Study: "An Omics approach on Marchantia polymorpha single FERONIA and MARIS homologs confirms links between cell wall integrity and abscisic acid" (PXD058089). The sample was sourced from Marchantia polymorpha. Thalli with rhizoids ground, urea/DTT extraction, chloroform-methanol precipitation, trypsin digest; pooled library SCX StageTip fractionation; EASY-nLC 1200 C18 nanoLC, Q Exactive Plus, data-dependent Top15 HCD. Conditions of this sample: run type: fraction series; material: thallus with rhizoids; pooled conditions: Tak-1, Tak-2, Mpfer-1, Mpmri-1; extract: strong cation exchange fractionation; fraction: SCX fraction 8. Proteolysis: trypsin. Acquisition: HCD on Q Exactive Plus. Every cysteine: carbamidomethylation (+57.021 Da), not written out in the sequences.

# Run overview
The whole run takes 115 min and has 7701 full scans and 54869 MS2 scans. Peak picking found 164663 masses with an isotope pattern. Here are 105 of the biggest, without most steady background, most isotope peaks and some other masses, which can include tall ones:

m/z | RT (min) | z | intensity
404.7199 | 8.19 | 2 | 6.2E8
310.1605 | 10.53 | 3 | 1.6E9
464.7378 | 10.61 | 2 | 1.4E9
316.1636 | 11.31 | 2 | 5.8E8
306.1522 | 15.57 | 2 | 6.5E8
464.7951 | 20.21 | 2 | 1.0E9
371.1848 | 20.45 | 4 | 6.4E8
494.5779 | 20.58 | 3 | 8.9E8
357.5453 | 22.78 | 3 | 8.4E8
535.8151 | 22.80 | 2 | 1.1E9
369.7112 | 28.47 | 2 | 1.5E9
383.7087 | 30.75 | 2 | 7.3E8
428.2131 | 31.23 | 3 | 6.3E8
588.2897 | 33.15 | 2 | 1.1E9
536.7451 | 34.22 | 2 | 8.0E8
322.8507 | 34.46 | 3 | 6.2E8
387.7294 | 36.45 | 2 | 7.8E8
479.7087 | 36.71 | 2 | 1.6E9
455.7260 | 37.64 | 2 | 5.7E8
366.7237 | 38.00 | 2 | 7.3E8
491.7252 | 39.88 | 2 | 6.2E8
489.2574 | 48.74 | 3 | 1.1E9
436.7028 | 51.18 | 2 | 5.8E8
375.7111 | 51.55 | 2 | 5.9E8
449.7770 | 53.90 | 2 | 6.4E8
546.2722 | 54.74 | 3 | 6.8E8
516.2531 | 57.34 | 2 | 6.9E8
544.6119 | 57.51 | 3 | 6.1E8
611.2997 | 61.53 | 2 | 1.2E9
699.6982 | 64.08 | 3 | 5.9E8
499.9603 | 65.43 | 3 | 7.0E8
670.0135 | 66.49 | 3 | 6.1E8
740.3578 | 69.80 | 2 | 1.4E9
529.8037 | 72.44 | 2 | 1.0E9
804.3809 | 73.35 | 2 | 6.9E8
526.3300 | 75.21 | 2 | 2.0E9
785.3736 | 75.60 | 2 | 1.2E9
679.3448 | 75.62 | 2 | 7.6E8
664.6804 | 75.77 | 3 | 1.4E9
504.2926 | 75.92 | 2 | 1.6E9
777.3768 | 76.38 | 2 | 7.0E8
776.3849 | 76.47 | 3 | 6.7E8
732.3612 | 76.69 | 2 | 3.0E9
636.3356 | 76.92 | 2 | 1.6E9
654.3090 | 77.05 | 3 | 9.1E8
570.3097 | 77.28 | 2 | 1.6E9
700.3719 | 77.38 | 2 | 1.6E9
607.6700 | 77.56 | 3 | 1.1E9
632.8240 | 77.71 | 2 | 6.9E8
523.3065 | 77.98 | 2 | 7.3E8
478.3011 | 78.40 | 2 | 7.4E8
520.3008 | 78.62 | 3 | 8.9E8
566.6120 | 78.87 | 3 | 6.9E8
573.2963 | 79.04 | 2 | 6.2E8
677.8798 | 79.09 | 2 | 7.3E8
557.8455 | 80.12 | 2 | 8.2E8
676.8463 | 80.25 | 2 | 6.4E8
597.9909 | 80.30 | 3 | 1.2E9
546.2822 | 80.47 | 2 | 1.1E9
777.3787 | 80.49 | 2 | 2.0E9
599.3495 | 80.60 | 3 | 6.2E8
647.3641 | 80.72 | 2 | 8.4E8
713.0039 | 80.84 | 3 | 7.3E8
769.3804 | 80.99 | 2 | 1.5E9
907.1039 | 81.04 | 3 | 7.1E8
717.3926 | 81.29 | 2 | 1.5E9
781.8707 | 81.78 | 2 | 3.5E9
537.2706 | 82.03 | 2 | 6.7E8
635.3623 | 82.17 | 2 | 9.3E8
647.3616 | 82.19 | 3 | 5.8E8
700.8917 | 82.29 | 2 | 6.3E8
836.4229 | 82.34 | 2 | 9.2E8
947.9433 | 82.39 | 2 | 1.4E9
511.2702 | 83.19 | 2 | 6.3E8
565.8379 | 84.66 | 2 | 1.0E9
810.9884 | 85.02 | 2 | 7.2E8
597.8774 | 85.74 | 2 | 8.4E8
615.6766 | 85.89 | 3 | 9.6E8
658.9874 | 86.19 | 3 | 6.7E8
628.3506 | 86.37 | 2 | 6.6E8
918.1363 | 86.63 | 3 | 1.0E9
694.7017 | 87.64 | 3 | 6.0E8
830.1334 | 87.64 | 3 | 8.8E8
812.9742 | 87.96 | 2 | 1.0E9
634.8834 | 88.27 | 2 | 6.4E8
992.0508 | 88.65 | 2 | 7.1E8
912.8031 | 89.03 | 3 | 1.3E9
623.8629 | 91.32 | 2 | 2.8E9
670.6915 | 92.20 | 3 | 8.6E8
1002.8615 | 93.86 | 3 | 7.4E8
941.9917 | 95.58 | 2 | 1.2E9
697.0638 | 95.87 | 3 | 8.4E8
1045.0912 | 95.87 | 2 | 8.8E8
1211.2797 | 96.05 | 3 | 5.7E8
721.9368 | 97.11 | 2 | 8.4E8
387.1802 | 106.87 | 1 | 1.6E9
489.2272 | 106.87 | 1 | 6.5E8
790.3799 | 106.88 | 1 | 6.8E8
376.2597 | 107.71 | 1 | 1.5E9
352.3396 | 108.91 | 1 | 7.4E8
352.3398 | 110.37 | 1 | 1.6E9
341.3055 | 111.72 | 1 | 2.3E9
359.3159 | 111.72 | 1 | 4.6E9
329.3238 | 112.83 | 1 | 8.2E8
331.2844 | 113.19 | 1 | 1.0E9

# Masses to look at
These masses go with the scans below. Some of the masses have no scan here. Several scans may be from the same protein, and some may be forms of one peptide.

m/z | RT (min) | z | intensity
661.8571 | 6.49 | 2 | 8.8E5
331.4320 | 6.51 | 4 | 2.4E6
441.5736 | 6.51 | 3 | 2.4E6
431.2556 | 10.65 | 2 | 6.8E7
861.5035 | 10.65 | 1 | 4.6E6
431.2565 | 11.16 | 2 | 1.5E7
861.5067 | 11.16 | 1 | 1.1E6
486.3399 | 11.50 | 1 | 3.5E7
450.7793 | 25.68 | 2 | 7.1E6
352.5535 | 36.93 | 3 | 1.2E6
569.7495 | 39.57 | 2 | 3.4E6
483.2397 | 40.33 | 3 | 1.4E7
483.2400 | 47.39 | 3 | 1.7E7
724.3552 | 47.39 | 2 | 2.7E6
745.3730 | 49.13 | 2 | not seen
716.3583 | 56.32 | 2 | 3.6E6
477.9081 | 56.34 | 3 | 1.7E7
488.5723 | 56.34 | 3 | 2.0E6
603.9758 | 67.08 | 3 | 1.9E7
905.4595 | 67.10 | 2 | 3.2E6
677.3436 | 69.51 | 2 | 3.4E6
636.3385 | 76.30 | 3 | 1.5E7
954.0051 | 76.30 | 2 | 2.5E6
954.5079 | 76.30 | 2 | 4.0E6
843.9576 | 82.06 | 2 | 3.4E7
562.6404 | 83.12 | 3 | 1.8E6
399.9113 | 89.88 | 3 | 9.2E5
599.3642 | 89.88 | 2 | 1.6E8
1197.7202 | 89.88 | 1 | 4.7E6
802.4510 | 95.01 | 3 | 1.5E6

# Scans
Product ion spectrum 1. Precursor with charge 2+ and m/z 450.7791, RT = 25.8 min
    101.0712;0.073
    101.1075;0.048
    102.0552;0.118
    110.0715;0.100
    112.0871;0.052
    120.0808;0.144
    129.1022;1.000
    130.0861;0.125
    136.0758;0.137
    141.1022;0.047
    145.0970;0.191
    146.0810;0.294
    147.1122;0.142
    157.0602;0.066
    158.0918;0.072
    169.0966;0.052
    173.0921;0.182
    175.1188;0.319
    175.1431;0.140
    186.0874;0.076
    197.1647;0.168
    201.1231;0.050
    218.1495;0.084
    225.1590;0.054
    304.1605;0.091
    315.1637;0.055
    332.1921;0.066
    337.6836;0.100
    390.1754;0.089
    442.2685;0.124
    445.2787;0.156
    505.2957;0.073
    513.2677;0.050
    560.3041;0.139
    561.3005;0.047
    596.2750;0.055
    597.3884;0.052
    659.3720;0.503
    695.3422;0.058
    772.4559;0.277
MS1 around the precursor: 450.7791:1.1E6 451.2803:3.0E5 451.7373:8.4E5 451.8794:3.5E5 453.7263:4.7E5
Interpretation: KIVDLNAK
Posterior probability: 99%
Lower-ranked matches: none found
Annotation:
  129.10 y1-H2O
  659.37 y6
  772.46 y7
  445.28 y4
  147.11 y1
  560.30 y5
  130.09 y1-NH3
  442.27 prec-NH3(2+)
  218.15 y2
  332.19 y3
  315.16 y3-NH3
  225.16 b2-NH3
  201.12 y2-NH3
  101.11 a1

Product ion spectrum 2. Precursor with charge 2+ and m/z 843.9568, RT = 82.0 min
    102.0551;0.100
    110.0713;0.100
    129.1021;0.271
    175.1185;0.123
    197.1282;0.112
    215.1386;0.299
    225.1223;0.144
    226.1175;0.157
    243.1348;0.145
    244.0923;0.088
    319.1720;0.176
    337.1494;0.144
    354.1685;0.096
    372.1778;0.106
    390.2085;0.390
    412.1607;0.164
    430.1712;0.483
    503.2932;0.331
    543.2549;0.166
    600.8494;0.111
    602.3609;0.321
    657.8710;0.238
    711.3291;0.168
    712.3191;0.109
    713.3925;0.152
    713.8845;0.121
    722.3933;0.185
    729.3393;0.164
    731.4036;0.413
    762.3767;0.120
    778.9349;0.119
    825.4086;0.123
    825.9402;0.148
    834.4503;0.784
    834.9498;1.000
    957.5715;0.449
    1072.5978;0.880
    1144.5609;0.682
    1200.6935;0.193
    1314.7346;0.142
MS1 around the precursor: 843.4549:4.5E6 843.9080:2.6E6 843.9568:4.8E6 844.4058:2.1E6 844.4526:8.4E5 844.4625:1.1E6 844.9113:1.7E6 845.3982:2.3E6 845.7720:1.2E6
Interpretation: ELENKDILEVIASGR as its M+1 isotope
Posterior probability: 99%
Lower-ranked matches: none found
Annotation:
  834.95 prec-NH3(2+)
  1072.60 y10
  834.45 prec-H2O(2+)
  957.57 y9
  731.40 y7
  390.21 y4
  503.29 y5
  602.36 y6
  215.14 a2
  657.87 y12(2+)
  1200.69 y11
  722.39 y13(2+)
  319.17 y3
  711.33 b6-H2O
  729.34 b6
  713.39 y7-H2O
  243.13 b2
  225.12 b2-H2O
  1314.73 y12
  175.12 y1
  713.88 y13-NH3(2+)
  778.93 y14(2+)
  600.85 y11(2+)
  712.32 b6-NH3
  372.18 b3
  102.06 a1
  354.17 b3-H2O
  244.09 internal EN

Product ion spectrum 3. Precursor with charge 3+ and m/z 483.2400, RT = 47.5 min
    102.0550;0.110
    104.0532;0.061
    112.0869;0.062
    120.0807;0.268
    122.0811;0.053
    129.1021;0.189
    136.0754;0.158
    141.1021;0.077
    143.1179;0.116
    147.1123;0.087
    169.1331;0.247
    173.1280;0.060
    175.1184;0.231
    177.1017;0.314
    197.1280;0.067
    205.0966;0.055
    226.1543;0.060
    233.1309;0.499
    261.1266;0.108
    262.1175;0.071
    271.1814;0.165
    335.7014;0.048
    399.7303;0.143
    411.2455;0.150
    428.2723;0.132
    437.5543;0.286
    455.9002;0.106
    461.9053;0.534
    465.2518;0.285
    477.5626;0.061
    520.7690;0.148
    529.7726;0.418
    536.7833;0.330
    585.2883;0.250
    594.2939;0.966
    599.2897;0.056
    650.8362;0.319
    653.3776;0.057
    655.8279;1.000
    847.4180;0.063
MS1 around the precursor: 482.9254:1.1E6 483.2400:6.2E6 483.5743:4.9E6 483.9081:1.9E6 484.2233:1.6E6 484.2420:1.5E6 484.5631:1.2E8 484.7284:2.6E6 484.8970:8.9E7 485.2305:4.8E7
Interpretation: M[Oxidation]LEEMQEIPRR
Posterior probability: 99%
Lower-ranked matches: none found
Annotation:
  594.29 y9(2+)
  461.91 prec-CH4SO(3+)
  233.13 a2
  529.77 y8(2+)
  650.84 y10(2+)
  465.25 y7(2+)
  585.29 y9-H2O(2+)
  175.12 y1
  271.18 y4(2+)
  411.25 y3-NH3
  520.77 y8-H2O(2+)
  399.73 y6(2+)
  428.27 y3
  102.06 immonium E
  261.13 b2
  197.13 b2-CH4SO
  112.09 immonium R-NH3
  104.05 immonium M
  477.56 prec-NH3(3+)
  653.38 y5-NH3
  335.70 y5(2+)

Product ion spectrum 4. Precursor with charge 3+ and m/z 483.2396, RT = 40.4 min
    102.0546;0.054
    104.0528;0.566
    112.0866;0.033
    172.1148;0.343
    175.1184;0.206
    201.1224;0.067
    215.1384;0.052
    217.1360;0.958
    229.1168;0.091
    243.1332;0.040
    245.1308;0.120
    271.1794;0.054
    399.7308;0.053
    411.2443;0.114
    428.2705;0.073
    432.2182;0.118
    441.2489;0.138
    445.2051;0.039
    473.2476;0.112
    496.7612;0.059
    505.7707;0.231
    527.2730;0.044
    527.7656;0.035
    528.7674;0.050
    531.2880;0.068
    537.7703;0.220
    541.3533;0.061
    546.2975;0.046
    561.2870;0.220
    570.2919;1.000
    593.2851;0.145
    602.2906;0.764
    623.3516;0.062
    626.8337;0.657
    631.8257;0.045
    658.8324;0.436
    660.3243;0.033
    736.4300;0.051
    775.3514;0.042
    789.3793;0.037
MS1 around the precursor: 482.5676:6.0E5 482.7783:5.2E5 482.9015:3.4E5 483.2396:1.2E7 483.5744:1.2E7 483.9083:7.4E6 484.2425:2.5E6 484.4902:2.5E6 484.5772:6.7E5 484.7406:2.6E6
The same precursor as scan 3, but 7 min earlier. A modification may sit on another residue here, which would move the fragments between the two sites. Shared peaks include that scan's y1, y3, y4(2+) and y6(2+).
Interpretation: MLEEM[Oxidation]QEIPRR
Posterior probability: 99%
Lower-ranked matches: none found
Annotation:
  570.29 y9-CH4SO(2+)
  217.14 a2
  602.29 y9(2+)
  626.83 y10-CH4SO(2+)
  104.05 immonium M
  658.83 y10(2+)
  505.77 y8-CH4SO(2+)
  537.77 y8(2+)
  175.12 y1
  593.29 y9-H2O(2+)
  441.25 y7-CH4SO(2+)
  245.13 b2
  411.24 y3-NH3
  473.25 y7(2+)
  428.27 y3
  541.35 y4
  102.05 immonium E
  271.18 y4(2+)
  399.73 y6(2+)
  215.14 internal LE-CO
  528.77 y8-H2O(2+)
  243.13 internal LE
  112.09 immonium R-NH3
Probably co-isolated: IREFQDEVQER (3+, m/z 483.58): y3 432.22, y4 531.29, b4 546.30, y5 660.32, y6 775.35

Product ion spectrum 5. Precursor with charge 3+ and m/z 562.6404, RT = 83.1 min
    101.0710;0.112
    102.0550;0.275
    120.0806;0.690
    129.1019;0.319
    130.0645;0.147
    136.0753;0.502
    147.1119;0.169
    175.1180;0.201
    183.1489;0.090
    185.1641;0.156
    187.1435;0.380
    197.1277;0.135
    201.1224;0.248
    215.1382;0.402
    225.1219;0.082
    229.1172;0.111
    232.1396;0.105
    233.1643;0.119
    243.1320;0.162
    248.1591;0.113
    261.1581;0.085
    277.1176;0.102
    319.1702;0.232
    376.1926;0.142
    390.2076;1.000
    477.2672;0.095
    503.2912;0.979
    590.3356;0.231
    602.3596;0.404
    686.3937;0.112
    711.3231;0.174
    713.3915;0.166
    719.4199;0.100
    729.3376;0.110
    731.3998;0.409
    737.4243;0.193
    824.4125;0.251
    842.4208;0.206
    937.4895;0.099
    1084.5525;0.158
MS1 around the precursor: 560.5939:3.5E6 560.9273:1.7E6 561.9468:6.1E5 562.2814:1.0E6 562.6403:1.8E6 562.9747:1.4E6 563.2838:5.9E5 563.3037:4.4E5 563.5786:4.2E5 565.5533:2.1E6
Interpretation: ELENKDILEVIASGR
Posterior probability: 99%
Lower-ranked matches: none found
Annotation:
  390.21 y4
  503.29 y5
  731.40 y7
  602.36 y6
  215.14 a2
  102.06 a1
  824.41 b7-H2O
  201.12 internal DI-CO
  319.17 y3
  842.42 b7
  175.12 y1
  711.32 b6-H2O
  713.39 y7-H2O
  243.13 b2
  1084.55 b9
  229.12 internal DI
  729.34 b6
  232.14 y2
  937.49 b8-H2O
  225.12 b2-H2O

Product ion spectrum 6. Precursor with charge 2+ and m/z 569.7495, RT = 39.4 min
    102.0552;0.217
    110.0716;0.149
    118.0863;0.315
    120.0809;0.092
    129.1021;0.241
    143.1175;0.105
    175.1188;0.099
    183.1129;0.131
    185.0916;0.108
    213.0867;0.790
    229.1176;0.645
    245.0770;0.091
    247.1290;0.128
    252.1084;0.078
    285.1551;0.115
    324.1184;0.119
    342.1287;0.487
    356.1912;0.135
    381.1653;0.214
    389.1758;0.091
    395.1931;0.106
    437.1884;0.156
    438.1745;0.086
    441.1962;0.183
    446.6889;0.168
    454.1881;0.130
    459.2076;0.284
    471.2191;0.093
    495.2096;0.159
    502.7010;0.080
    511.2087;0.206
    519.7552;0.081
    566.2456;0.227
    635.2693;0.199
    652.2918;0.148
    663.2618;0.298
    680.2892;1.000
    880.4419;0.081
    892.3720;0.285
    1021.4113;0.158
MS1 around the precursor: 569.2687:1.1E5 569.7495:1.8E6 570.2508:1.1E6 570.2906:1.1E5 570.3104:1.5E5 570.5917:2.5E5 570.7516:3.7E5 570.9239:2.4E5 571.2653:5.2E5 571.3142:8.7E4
Interpretation: GWHNANPDEV
Posterior probability: 99%
Lower-ranked matches: none found
Annotation:
  680.29 b6
  213.09 internal PD
  229.12 y2-H2O
  342.13 internal PDE
  118.09 y1
  663.26 b6-NH3
  892.37 b8
  459.21 y4
  566.25 b5
  102.06 immonium E
  381.17 b3
  511.21 b9(2+)
  441.20 y4-H2O
  446.69 b8(2+)
  495.21 b4
  1021.41 b9
  437.19 internal HNAN
  110.07 immonium H
  652.29 a6
  247.13 y2
  324.12 internal PDE-H2O
  185.09 internal PD-CO
  389.18 b7(2+)
  245.08 internal DE
  438.17 b8-NH3(2+)
  502.70 b9-NH3(2+)
  252.11 internal HN

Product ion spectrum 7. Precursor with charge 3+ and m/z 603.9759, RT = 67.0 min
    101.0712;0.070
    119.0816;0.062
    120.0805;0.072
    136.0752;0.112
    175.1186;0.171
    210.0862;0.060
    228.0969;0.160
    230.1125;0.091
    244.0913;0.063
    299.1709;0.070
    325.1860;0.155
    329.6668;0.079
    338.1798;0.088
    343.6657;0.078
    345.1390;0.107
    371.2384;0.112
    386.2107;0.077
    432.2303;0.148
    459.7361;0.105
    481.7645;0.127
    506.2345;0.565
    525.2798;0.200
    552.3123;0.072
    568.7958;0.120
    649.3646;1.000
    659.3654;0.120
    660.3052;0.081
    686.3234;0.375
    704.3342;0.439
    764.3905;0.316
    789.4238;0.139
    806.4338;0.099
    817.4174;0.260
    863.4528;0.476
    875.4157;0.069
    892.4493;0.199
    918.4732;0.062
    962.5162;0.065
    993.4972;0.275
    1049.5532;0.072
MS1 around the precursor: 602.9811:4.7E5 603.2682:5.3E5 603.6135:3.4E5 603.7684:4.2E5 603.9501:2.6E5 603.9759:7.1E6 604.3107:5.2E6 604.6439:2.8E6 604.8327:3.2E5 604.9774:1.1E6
Interpretation: RSFDPTITQDPTIYR
Posterior probability: 99%
Lower-ranked matches: none found
Annotation:
  649.36 y5
  506.23 b4
  704.33 b6
  686.32 b6-H2O
  764.39 y6
  993.50 y8
  817.42 b7
  892.45 y7
  175.12 y1
  325.19 y5(2+)
  789.42 a7
  136.08 immonium Y
  345.14 internal TQD
  459.74 b8(2+)
  230.11 internal TQ
  338.18 y2
  343.67 b6-H2O(2+)
  120.08 immonium F
  552.31 y4
  101.07 immonium Q
  875.42 y7-NH3
  244.09 internal QD
  918.47 b8

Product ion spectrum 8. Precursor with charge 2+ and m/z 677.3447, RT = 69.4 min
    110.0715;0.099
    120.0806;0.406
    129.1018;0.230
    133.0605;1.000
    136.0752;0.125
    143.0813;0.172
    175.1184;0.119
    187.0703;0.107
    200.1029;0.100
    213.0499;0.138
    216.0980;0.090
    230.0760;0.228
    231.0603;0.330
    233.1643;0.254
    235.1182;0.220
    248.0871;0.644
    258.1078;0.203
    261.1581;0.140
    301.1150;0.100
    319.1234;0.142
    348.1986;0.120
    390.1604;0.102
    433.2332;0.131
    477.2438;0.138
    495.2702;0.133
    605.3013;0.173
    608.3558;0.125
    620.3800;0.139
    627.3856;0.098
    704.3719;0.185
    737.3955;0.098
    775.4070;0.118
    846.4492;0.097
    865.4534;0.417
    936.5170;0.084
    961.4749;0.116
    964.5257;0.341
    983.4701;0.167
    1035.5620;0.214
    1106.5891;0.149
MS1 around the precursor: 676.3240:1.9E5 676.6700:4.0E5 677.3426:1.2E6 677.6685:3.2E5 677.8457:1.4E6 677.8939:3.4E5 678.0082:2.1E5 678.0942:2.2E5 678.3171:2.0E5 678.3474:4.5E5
Interpretation: FLPHIEQVAADN
Posterior probability: 99%
Lower-ranked matches: none found
Annotation:
  133.06 y1
  248.09 y2
  865.45 b7
  120.08 immonium F
  964.53 b8
  231.06 y2-NH3
  233.16 a2
  230.08 y2-H2O
  235.12 internal PH
  1035.56 b9
  258.11 internal EQ
  704.37 internal PHIEQV
  605.30 internal PHIEQ
  143.08 internal AA
  1106.59 b10
  319.12 y3
  261.16 b2
  477.24 internal PHIE
  495.27 b4
  433.23 b7(2+)
  608.36 b5
  187.07 internal AD
  390.16 y4
  301.12 y3-H2O
  110.07 immonium H
  737.40 b6

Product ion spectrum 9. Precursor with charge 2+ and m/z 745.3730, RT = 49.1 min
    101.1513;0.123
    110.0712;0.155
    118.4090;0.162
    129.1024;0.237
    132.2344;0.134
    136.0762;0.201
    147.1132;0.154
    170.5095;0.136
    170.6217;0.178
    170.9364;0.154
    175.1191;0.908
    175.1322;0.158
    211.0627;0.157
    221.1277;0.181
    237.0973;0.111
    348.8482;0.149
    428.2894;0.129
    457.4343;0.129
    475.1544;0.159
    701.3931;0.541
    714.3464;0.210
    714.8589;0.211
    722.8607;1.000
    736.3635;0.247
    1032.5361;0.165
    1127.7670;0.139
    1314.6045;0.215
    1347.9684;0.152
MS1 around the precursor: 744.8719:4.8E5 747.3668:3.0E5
Interpretation: unassigned

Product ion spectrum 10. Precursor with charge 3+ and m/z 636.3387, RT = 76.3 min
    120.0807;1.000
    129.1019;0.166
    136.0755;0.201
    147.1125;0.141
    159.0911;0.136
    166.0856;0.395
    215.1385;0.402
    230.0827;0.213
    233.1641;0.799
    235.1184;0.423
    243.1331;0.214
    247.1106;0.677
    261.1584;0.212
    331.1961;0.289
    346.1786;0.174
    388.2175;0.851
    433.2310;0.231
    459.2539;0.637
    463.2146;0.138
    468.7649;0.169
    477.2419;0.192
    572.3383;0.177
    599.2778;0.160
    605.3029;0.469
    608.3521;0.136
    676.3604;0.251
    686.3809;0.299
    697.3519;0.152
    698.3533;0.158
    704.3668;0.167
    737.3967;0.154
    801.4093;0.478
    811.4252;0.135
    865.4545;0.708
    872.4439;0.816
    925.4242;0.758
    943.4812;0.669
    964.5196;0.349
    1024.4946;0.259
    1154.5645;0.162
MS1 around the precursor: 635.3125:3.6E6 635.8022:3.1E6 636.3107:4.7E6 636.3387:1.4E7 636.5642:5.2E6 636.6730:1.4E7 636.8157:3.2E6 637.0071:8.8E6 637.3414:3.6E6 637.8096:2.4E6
Against scan 8, the neutral mass is about 553.32 Da heavier. Recurring here: scan 8's b2, b5, b6, b7, b7(2+) and b8. Moved by the same mass: that scan's y1 to 686.38 (y7 here), y2 to 801.41 (y8 here), y3 to 872.44 (y9 here), y4 to 943.48 (y10 here).
Interpretation: FLPHIEQVAADNLAGPSK
Posterior probability: 99%
Lower-ranked matches: none found
Annotation:
  120.08 immonium F
  388.22 y4
  872.44 y9
  233.16 a2
  865.45 b7
  943.48 y10
  459.25 y5
  801.41 y8
  605.30 internal PHIEQ
  235.12 internal PH
  215.14 internal IE-CO
  964.52 b8
  686.38 y7
  331.20 y3
  433.23 b7(2+)
  243.13 internal IE
  261.16 b2
  477.24 internal PHIE
  572.34 y6
  704.37 internal PHIEQV
  129.10 y1-H2O
  698.35 y14-NH3(2+)
  737.40 b6
  147.11 y1
  608.35 b5

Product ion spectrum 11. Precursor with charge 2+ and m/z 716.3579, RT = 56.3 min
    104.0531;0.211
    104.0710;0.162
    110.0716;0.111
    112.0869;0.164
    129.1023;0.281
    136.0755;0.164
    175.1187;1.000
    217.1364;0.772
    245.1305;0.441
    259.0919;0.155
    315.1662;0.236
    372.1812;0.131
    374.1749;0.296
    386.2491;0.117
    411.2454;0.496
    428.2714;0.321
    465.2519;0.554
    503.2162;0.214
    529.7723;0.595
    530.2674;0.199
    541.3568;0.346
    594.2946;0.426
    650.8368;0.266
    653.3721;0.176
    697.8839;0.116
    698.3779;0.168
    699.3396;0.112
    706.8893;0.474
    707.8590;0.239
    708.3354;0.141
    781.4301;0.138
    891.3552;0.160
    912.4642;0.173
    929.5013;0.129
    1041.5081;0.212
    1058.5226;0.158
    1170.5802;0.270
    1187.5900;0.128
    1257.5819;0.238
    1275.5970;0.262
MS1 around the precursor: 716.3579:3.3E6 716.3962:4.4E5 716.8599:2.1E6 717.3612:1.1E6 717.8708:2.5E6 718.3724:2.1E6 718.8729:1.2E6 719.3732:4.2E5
Compared with scan 4, this peptide measures about 16.00 Da lighter. Recurring here: that scan's b2, y1, y3 and y4. Shifted by that mass, divided by the ion's charge: scan 4's y7(2+) to 465.25, y8(2+) to 529.77, y9(2+) to 594.29, y10(2+) to 650.84.
Interpretation: MLEEMQEIPRR
Posterior probability: 99%
Lower-ranked matches: none found
Annotation:
  175.12 y1
  217.14 a2
  529.77 y8(2+)
  465.25 y7(2+)
  411.25 y3-NH3
  245.13 b2
  594.29 y9(2+)
  541.36 y4
  428.27 y3
  374.17 b3
  650.84 y10(2+)
  1257.58 b10
  503.22 b4
  1041.51 y8-NH3
  104.05 immonium M
  653.37 y5-NH3
  912.46 y7-NH3
  112.09 immonium R-NH3
  891.36 b7
  259.09 internal EE
  781.43 y6-NH3
  929.50 y7
  1187.59 y9

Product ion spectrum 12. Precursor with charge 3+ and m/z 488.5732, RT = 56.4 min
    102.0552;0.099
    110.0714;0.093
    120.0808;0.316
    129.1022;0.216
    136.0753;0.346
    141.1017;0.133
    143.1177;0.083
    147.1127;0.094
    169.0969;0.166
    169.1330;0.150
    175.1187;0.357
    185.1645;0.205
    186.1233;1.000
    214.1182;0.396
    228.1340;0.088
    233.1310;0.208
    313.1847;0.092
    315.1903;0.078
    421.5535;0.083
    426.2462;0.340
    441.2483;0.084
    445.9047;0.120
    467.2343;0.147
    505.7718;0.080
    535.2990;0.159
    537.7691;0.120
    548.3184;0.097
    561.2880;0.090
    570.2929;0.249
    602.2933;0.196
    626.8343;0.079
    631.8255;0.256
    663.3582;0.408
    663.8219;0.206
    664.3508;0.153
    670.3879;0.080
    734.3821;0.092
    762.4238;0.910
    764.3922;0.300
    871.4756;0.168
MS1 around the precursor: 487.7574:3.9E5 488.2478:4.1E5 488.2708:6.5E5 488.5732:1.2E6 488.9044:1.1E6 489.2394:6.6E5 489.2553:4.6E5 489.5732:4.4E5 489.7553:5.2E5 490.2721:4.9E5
Relative to scan 3, this peptide measures about 16.00 Da heavier. The peaks in common include scan 3's y1. Shifted by that mass, divided by the ion's charge: scan 3's y8(2+) to 537.77, y9(2+) to 602.29.
Interpretation: M[Oxidation]LEEM[Oxidation]QEIPRR
Posterior probability: 90%
Lower-ranked matches: none found
Annotation:
  175.12 y1
  570.29 y9-CH4SO(2+)
  233.13 a2
  602.29 y9(2+)
  537.77 y8(2+)
  102.06 immonium E
  505.77 y8-CH4SO(2+)
  670.39 y5

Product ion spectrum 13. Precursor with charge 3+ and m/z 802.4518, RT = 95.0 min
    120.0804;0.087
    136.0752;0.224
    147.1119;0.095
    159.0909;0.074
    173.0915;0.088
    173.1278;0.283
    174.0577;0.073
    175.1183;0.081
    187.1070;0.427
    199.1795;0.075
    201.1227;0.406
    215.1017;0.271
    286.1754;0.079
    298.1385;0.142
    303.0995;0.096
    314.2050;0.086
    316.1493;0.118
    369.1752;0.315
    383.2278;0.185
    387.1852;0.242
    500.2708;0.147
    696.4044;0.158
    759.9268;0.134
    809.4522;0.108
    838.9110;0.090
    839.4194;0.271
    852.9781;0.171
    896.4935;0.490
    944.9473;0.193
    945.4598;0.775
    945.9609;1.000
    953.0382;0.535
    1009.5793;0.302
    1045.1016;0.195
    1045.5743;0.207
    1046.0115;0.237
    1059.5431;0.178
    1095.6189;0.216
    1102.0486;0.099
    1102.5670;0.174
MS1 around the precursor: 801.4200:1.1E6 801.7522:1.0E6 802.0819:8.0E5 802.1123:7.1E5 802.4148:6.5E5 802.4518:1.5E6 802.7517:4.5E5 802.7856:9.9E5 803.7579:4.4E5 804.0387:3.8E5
Interpretation: DVTAILSSVGAEADKDKIAFLLK as its M+1 isotope
Posterior probability: 90%
Lower-ranked matches: none found
Annotation:
  953.04 y18(2+)
  896.49 y17(2+)
  187.11 a2
  201.12 internal VT
  369.18 b4-H2O
  1009.58 y19(2+)
  173.13 internal VT-CO
  215.10 b2
  387.19 b4
  1095.62 y21(2+)
  1045.10 y20(2+)
  852.98 y16(2+)
  500.27 b5
  298.14 b3-H2O
  759.93 y14(2+)
  316.15 b3
  809.45 y15(2+)
  147.11 y1
  173.09 internal TA
  120.08 immonium F
  314.21 internal ILS
  286.18 internal TAI

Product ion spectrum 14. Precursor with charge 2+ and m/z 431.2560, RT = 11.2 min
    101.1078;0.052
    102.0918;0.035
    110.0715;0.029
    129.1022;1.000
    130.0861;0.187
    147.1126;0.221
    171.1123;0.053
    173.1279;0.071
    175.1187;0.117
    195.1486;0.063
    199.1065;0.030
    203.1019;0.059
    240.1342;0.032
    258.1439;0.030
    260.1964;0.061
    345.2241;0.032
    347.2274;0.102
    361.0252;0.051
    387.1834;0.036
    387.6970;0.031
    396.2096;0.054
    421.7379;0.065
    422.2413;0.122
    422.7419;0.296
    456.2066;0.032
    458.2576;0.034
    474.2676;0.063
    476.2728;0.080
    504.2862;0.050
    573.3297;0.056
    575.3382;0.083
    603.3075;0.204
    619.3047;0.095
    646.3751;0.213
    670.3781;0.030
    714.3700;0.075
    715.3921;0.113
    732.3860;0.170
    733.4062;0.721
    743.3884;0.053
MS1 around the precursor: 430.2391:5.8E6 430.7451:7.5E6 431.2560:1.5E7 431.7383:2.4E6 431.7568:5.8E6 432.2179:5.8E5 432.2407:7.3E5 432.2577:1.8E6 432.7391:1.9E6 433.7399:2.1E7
Interpretation: KSAVESLK
Posterior probability: 99%
Lower-ranked matches: none found
Annotation:
  129.10 y1-H2O
  733.41 y7
  422.74 prec-NH3(2+)
  147.11 y1
  646.38 y6
  130.09 y1-NH3
  715.39 b7
  347.23 y3
  575.34 y5
  476.27 y4
  260.20 y2
  171.11 internal AV
  101.11 a1
  387.18 internal SAVE
  458.26 y4-H2O
  199.11 b2-NH3
  258.14 b5(2+)

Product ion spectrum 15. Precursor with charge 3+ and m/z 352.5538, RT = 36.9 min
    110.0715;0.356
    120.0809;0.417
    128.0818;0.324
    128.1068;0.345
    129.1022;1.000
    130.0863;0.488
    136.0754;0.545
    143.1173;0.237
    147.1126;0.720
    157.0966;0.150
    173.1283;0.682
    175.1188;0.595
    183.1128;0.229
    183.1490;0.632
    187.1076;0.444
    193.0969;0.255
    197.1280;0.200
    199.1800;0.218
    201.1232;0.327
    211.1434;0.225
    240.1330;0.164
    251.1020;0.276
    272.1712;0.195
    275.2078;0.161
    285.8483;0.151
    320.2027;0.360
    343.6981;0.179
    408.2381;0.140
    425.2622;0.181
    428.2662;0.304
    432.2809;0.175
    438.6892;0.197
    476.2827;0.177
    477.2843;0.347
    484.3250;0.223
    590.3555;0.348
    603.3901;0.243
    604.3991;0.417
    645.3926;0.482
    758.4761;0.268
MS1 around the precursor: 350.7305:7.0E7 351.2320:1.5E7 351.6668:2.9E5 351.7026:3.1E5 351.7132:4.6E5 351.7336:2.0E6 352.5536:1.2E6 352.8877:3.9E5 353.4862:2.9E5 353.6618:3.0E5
Interpretation: VTPLAAVEKK
Posterior probability: 90%
Lower-ranked matches: none found
Annotation:
  129.10 y1-H2O
  147.11 y1
  173.13 a2
  130.09 y1-NH3
  645.39 y6
  201.12 b2
  428.27 y8(2+)
  758.48 y7
  183.11 b2-H2O
  275.21 y2
  285.85 y8(3+)

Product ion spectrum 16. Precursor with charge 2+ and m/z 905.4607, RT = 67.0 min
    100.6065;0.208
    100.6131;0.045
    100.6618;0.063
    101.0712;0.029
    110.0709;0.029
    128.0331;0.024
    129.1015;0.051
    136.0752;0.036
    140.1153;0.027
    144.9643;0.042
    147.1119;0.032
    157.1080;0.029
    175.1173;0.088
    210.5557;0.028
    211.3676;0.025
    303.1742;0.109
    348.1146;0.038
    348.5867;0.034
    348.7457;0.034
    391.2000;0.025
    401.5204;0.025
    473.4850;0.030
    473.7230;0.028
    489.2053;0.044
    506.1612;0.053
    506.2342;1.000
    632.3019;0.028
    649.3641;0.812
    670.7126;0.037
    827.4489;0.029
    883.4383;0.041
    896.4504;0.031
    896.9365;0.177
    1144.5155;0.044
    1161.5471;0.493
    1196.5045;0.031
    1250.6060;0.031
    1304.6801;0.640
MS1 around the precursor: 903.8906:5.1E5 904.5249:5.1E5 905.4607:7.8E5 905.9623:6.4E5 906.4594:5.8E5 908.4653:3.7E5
The same neutral mass as scan 7, at another charge and at about the same time. Recurring here: that scan's b4, y1 and y5.
Interpretation: RSFDPTITQDPTIYR
Posterior probability: 60%
Lower-ranked matches: none found
Annotation:
  506.23 b4
  649.36 y5
  1304.68 y11
  1161.55 b10
  896.94 prec-NH3(2+)
  175.12 y1
  489.21 b4-NH3
  1144.52 b10-NH3
  136.08 immonium Y
  896.45 prec-H2O(2+)
  101.07 immonium Q
  157.11 y1-H2O

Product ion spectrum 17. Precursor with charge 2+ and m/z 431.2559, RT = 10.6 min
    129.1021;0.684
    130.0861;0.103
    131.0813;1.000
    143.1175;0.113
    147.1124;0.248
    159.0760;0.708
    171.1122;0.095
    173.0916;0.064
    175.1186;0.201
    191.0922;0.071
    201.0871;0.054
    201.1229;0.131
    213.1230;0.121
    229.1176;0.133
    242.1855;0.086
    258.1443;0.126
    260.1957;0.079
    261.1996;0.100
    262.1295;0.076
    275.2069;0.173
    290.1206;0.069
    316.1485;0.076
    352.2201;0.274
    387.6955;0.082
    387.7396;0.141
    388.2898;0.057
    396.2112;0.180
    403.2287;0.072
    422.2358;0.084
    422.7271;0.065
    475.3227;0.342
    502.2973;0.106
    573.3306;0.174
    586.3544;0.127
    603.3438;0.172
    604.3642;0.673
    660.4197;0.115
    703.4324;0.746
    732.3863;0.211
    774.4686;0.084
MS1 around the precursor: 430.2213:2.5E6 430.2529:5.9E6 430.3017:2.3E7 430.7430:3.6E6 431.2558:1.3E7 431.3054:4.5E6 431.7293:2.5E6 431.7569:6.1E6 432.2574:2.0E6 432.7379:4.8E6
Interpretation: SAVESLKK
Posterior probability: 99%
Lower-ranked matches: none found
Annotation:
  131.08 a2
  703.43 y6
  159.08 b2
  129.10 y1-H2O
  604.36 y5
  475.32 y4
  352.22 y6(2+)
  147.11 y1
  275.21 y2
  387.74 y7(2+)
  229.12 internal VE
  201.12 internal SL
  586.35 y5-H2O
  258.14 b3
  143.12 internal AV-CO
  130.09 y1-NH3
  171.11 internal AV
  242.19 internal LK
  774.47 y7
  316.15 internal VES
  388.29 y3

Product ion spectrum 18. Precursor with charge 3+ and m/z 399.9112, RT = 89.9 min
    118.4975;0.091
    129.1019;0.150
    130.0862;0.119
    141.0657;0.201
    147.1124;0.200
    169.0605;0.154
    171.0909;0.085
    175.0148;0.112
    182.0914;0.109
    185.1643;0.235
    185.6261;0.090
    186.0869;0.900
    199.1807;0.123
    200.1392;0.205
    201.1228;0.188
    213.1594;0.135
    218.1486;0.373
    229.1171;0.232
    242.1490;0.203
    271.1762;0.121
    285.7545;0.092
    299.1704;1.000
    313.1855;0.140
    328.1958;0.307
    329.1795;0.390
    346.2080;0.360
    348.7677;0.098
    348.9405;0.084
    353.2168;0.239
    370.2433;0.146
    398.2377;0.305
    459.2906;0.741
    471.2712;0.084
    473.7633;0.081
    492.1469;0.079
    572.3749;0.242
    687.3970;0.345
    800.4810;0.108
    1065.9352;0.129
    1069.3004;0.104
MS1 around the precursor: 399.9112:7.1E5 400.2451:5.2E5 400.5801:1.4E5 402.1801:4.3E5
Interpretation: ANLVLDLLQAK
Posterior probability: 99%
Lower-ranked matches: none found
Annotation:
  299.17 b3
  186.09 b2
  459.29 y4
  329.18 y3-NH3
  218.15 y2
  346.21 y3
  687.40 y6
  328.20 y3-H2O
  398.24 b4
  572.37 y5
  185.16 internal LV-CO
  229.12 internal LD
  200.14 y2-H2O
  242.15 internal LQ
  147.11 y1
  201.12 y2-NH3
  169.06 b2-NH3
  129.10 y1-H2O
  370.24 a4
  313.19 internal LQA
  213.16 internal LV
  271.18 a3
  130.09 y1-NH3
  800.48 y7

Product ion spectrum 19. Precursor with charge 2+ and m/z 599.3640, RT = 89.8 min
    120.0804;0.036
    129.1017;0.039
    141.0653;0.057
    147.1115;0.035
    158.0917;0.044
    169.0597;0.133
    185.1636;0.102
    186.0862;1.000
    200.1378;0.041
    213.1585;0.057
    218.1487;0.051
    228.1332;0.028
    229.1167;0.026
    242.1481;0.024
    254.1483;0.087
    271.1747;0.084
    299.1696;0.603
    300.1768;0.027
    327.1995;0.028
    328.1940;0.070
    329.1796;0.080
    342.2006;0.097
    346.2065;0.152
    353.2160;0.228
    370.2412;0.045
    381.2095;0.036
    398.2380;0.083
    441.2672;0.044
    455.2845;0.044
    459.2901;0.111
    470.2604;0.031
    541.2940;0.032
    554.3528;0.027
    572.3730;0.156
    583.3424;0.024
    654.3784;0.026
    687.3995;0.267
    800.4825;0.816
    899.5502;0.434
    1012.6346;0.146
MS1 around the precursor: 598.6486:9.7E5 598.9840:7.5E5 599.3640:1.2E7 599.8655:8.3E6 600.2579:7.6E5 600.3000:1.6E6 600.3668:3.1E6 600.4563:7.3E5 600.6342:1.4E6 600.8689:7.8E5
Same neutral mass as scan 18, at another charge and at about the same time. Recurring here: scan 18's b4, y1, y2, y3, y4, y5, y6 and y7.
Interpretation: ANLVLDLLQAK
Posterior probability: 99%
Lower-ranked matches: none found
Annotation:
  186.09 b2
  800.48 y7
  299.17 b3
  899.55 y8
  687.40 y6
  572.37 y5
  346.21 y3
  1012.63 y9
  169.06 b2-NH3
  459.29 y4
  185.16 internal LV-CO
  342.20 internal LDL
  271.17 a3
  398.24 b4
  329.18 y3-NH3
  328.19 y3-H2O
  213.16 internal LV
  218.15 y2
  370.24 a4
  441.27 internal LVLD
  158.09 a2
  455.28 internal LDLL
  200.14 y2-H2O
  129.10 y1-H2O
  381.21 b4-NH3
  147.11 y1
  470.26 internal DLLQ
  228.13 internal NL
  327.20 internal NLV
  229.12 internal LD
  242.15 internal LQ

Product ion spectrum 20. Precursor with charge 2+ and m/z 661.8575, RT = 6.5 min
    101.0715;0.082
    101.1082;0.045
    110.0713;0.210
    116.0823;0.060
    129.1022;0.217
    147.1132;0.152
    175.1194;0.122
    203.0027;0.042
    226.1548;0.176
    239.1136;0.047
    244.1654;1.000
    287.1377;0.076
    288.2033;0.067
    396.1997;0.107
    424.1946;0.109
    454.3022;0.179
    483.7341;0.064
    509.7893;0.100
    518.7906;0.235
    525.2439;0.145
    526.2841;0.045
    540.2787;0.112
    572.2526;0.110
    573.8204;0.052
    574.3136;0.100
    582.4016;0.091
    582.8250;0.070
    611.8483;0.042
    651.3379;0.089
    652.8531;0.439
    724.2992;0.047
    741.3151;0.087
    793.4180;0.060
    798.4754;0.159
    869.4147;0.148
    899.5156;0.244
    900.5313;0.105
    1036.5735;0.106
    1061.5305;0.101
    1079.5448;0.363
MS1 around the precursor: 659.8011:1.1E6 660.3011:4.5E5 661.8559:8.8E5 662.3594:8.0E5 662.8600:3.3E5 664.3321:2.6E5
Interpretation: TGQHTSEKPLPK
Posterior probability: 99%
Lower-ranked matches: none found
Annotation:
  244.17 y2
  652.85 prec-H2O(2+)
  1079.54 b10
  899.52 y8
  518.79 y9(2+)
  129.10 y1-H2O
  110.07 immonium H
  454.30 y4
  226.15 y2-H2O
  798.48 y7
  147.11 y1
  869.41 b8
  525.24 b5
  540.28 b10(2+)
  424.19 b4
  396.20 a4
  1036.57 y9
  1061.53 b10-H2O
  574.31 y10-NH3(2+)
  509.79 y9-H2O(2+)
  582.40 y5
  741.32 b7
  101.07 immonium Q
  287.14 b3
  582.83 y10(2+)
  483.73 b9(2+)
  573.82 y10-H2O(2+)
  239.11 internal HT
  724.30 b7-NH3
  101.11 immonium K

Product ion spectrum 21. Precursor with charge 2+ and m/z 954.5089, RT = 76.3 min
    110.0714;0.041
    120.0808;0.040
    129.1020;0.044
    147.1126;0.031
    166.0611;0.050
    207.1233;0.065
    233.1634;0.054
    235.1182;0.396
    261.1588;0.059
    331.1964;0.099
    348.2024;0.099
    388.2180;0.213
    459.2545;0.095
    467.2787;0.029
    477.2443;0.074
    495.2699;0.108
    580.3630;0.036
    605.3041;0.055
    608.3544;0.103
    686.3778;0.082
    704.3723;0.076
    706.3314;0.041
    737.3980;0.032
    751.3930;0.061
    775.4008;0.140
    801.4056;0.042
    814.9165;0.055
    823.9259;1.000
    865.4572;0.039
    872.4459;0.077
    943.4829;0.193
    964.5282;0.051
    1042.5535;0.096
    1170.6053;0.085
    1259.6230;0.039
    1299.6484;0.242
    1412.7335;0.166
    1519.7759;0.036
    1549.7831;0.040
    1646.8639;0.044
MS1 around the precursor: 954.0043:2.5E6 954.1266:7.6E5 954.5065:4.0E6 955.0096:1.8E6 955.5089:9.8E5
Interpretation: FLPHIEQVAADNLAGPSK as its M+1 isotope
Posterior probability: 99%
Lower-ranked matches: none found
Annotation:
  823.93 y16(2+)
  235.12 internal PH
  1299.65 y13
  388.22 y4
  943.48 y10
  1412.73 y14
  775.40 y15(2+)
  495.27 b4
  608.35 b5
  331.20 y3
  348.20 internal LPH
  1042.55 y11
  459.25 y5
  1170.61 y12
  686.38 y7
  872.45 y9
  704.37 internal PHIEQV
  477.24 internal PHIE
  207.12 internal PH-CO
  751.39 b14-H2O(2+)
  261.16 b2
  814.92 y16-H2O(2+)
  605.30 internal PHIEQ
  233.16 a2
  964.53 b8
  129.10 y1-H2O
  801.41 y8
  110.07 immonium H
  120.08 immonium F
  1549.78 y15
  865.46 b7
  580.36 a5
  1519.78 b14
  737.40 b6
  147.11 y1
  467.28 a4

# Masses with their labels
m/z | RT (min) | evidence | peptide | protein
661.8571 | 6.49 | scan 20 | TGQHTSEKPLPK | CHORD domain-containing protein (A0A176W9T2)
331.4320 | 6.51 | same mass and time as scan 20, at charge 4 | TGQHTSEKPLPK | CHORD domain-containing protein (A0A176W9T2)
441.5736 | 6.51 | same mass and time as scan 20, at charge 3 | TGQHTSEKPLPK | CHORD domain-containing protein (A0A176W9T2)
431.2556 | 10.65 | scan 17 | SAVESLKK | CYN
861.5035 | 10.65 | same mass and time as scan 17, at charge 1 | SAVESLKK | CYN
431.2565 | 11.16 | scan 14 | KSAVESLK | CYN
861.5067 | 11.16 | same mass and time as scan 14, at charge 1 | KSAVESLK | CYN
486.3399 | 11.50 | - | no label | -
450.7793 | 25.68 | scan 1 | KIVDLNAK | CHORD domain-containing protein (A0A176W9T2)
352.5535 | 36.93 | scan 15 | VTPLAAVEKK | CHORD domain-containing protein (A0A176W9T2)
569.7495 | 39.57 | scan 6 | GWHNANPDEV | CHORD domain-containing protein (A0A176W9T2)
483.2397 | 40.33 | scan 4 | MLEEM[Oxidation]QEIPRR | CYN
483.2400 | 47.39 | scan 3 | M[Oxidation]LEEMQEIPRR | CYN
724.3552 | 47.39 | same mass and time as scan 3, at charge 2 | M[Oxidation]LEEMQEIPRR | CYN
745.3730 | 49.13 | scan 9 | no label | -
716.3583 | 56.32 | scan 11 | MLEEMQEIPRR | CYN
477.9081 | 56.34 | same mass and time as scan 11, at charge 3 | MLEEMQEIPRR | CYN
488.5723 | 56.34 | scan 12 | M[Oxidation]LEEM[Oxidation]QEIPRR | CYN
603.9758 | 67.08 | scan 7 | RSFDPTITQDPTIYR | CYN
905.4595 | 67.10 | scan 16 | RSFDPTITQDPTIYR (uncertain) | CYN, if the peptide is right
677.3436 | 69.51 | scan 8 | FLPHIEQVAADN | CYN
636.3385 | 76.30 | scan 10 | FLPHIEQVAADNLAGPSK | CYN
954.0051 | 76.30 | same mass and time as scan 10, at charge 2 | FLPHIEQVAADNLAGPSK | CYN
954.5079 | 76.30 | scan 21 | FLPHIEQVAADNLAGPSK as its M+1 isotope | CYN
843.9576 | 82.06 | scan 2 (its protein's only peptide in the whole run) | ELENKDILEVIASGR as its M+1 isotope | Uncharacterized protein (A0A176VYG5) (rests on one peptide)
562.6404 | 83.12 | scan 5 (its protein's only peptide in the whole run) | ELENKDILEVIASGR | Uncharacterized protein (A0A176VYG5) (rests on one peptide)
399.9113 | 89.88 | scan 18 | ANLVLDLLQAK | CYN
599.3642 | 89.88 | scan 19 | ANLVLDLLQAK | CYN
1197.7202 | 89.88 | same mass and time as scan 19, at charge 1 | ANLVLDLLQAK | CYN
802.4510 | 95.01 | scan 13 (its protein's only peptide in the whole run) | DVTAILSSVGAEADKDKIAFLLK as its M+1 isotope | Uncharacterized protein (A0A176VYG5) (rests on one peptide)

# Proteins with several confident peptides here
- Scans 1, 6, 15 and 20: 4 peptides of CHORD domain-containing protein (AXG93_4548s1210, A0A176W9T2). These scans cover residues 64-75, 125-134, 142-149 and 209-218 of its 218 residues.
- Scans 2, 5 and 13: 2 peptides of Uncharacterized protein (AXG93_2145s1470, A0A176VYG5). These scans cover residues 22-59 of its 113 residues.
- Scans 3, 4, 7, 8, 10, 11, 12, 14, 17, 18, 19 and 21: 7 peptides of Cyanate hydratase (CYN, A0A176VHU2). These scans cover residues 7-17, 50-58, 67-91 and 145-162 of its 163 residues. Scan 16 may belong here too.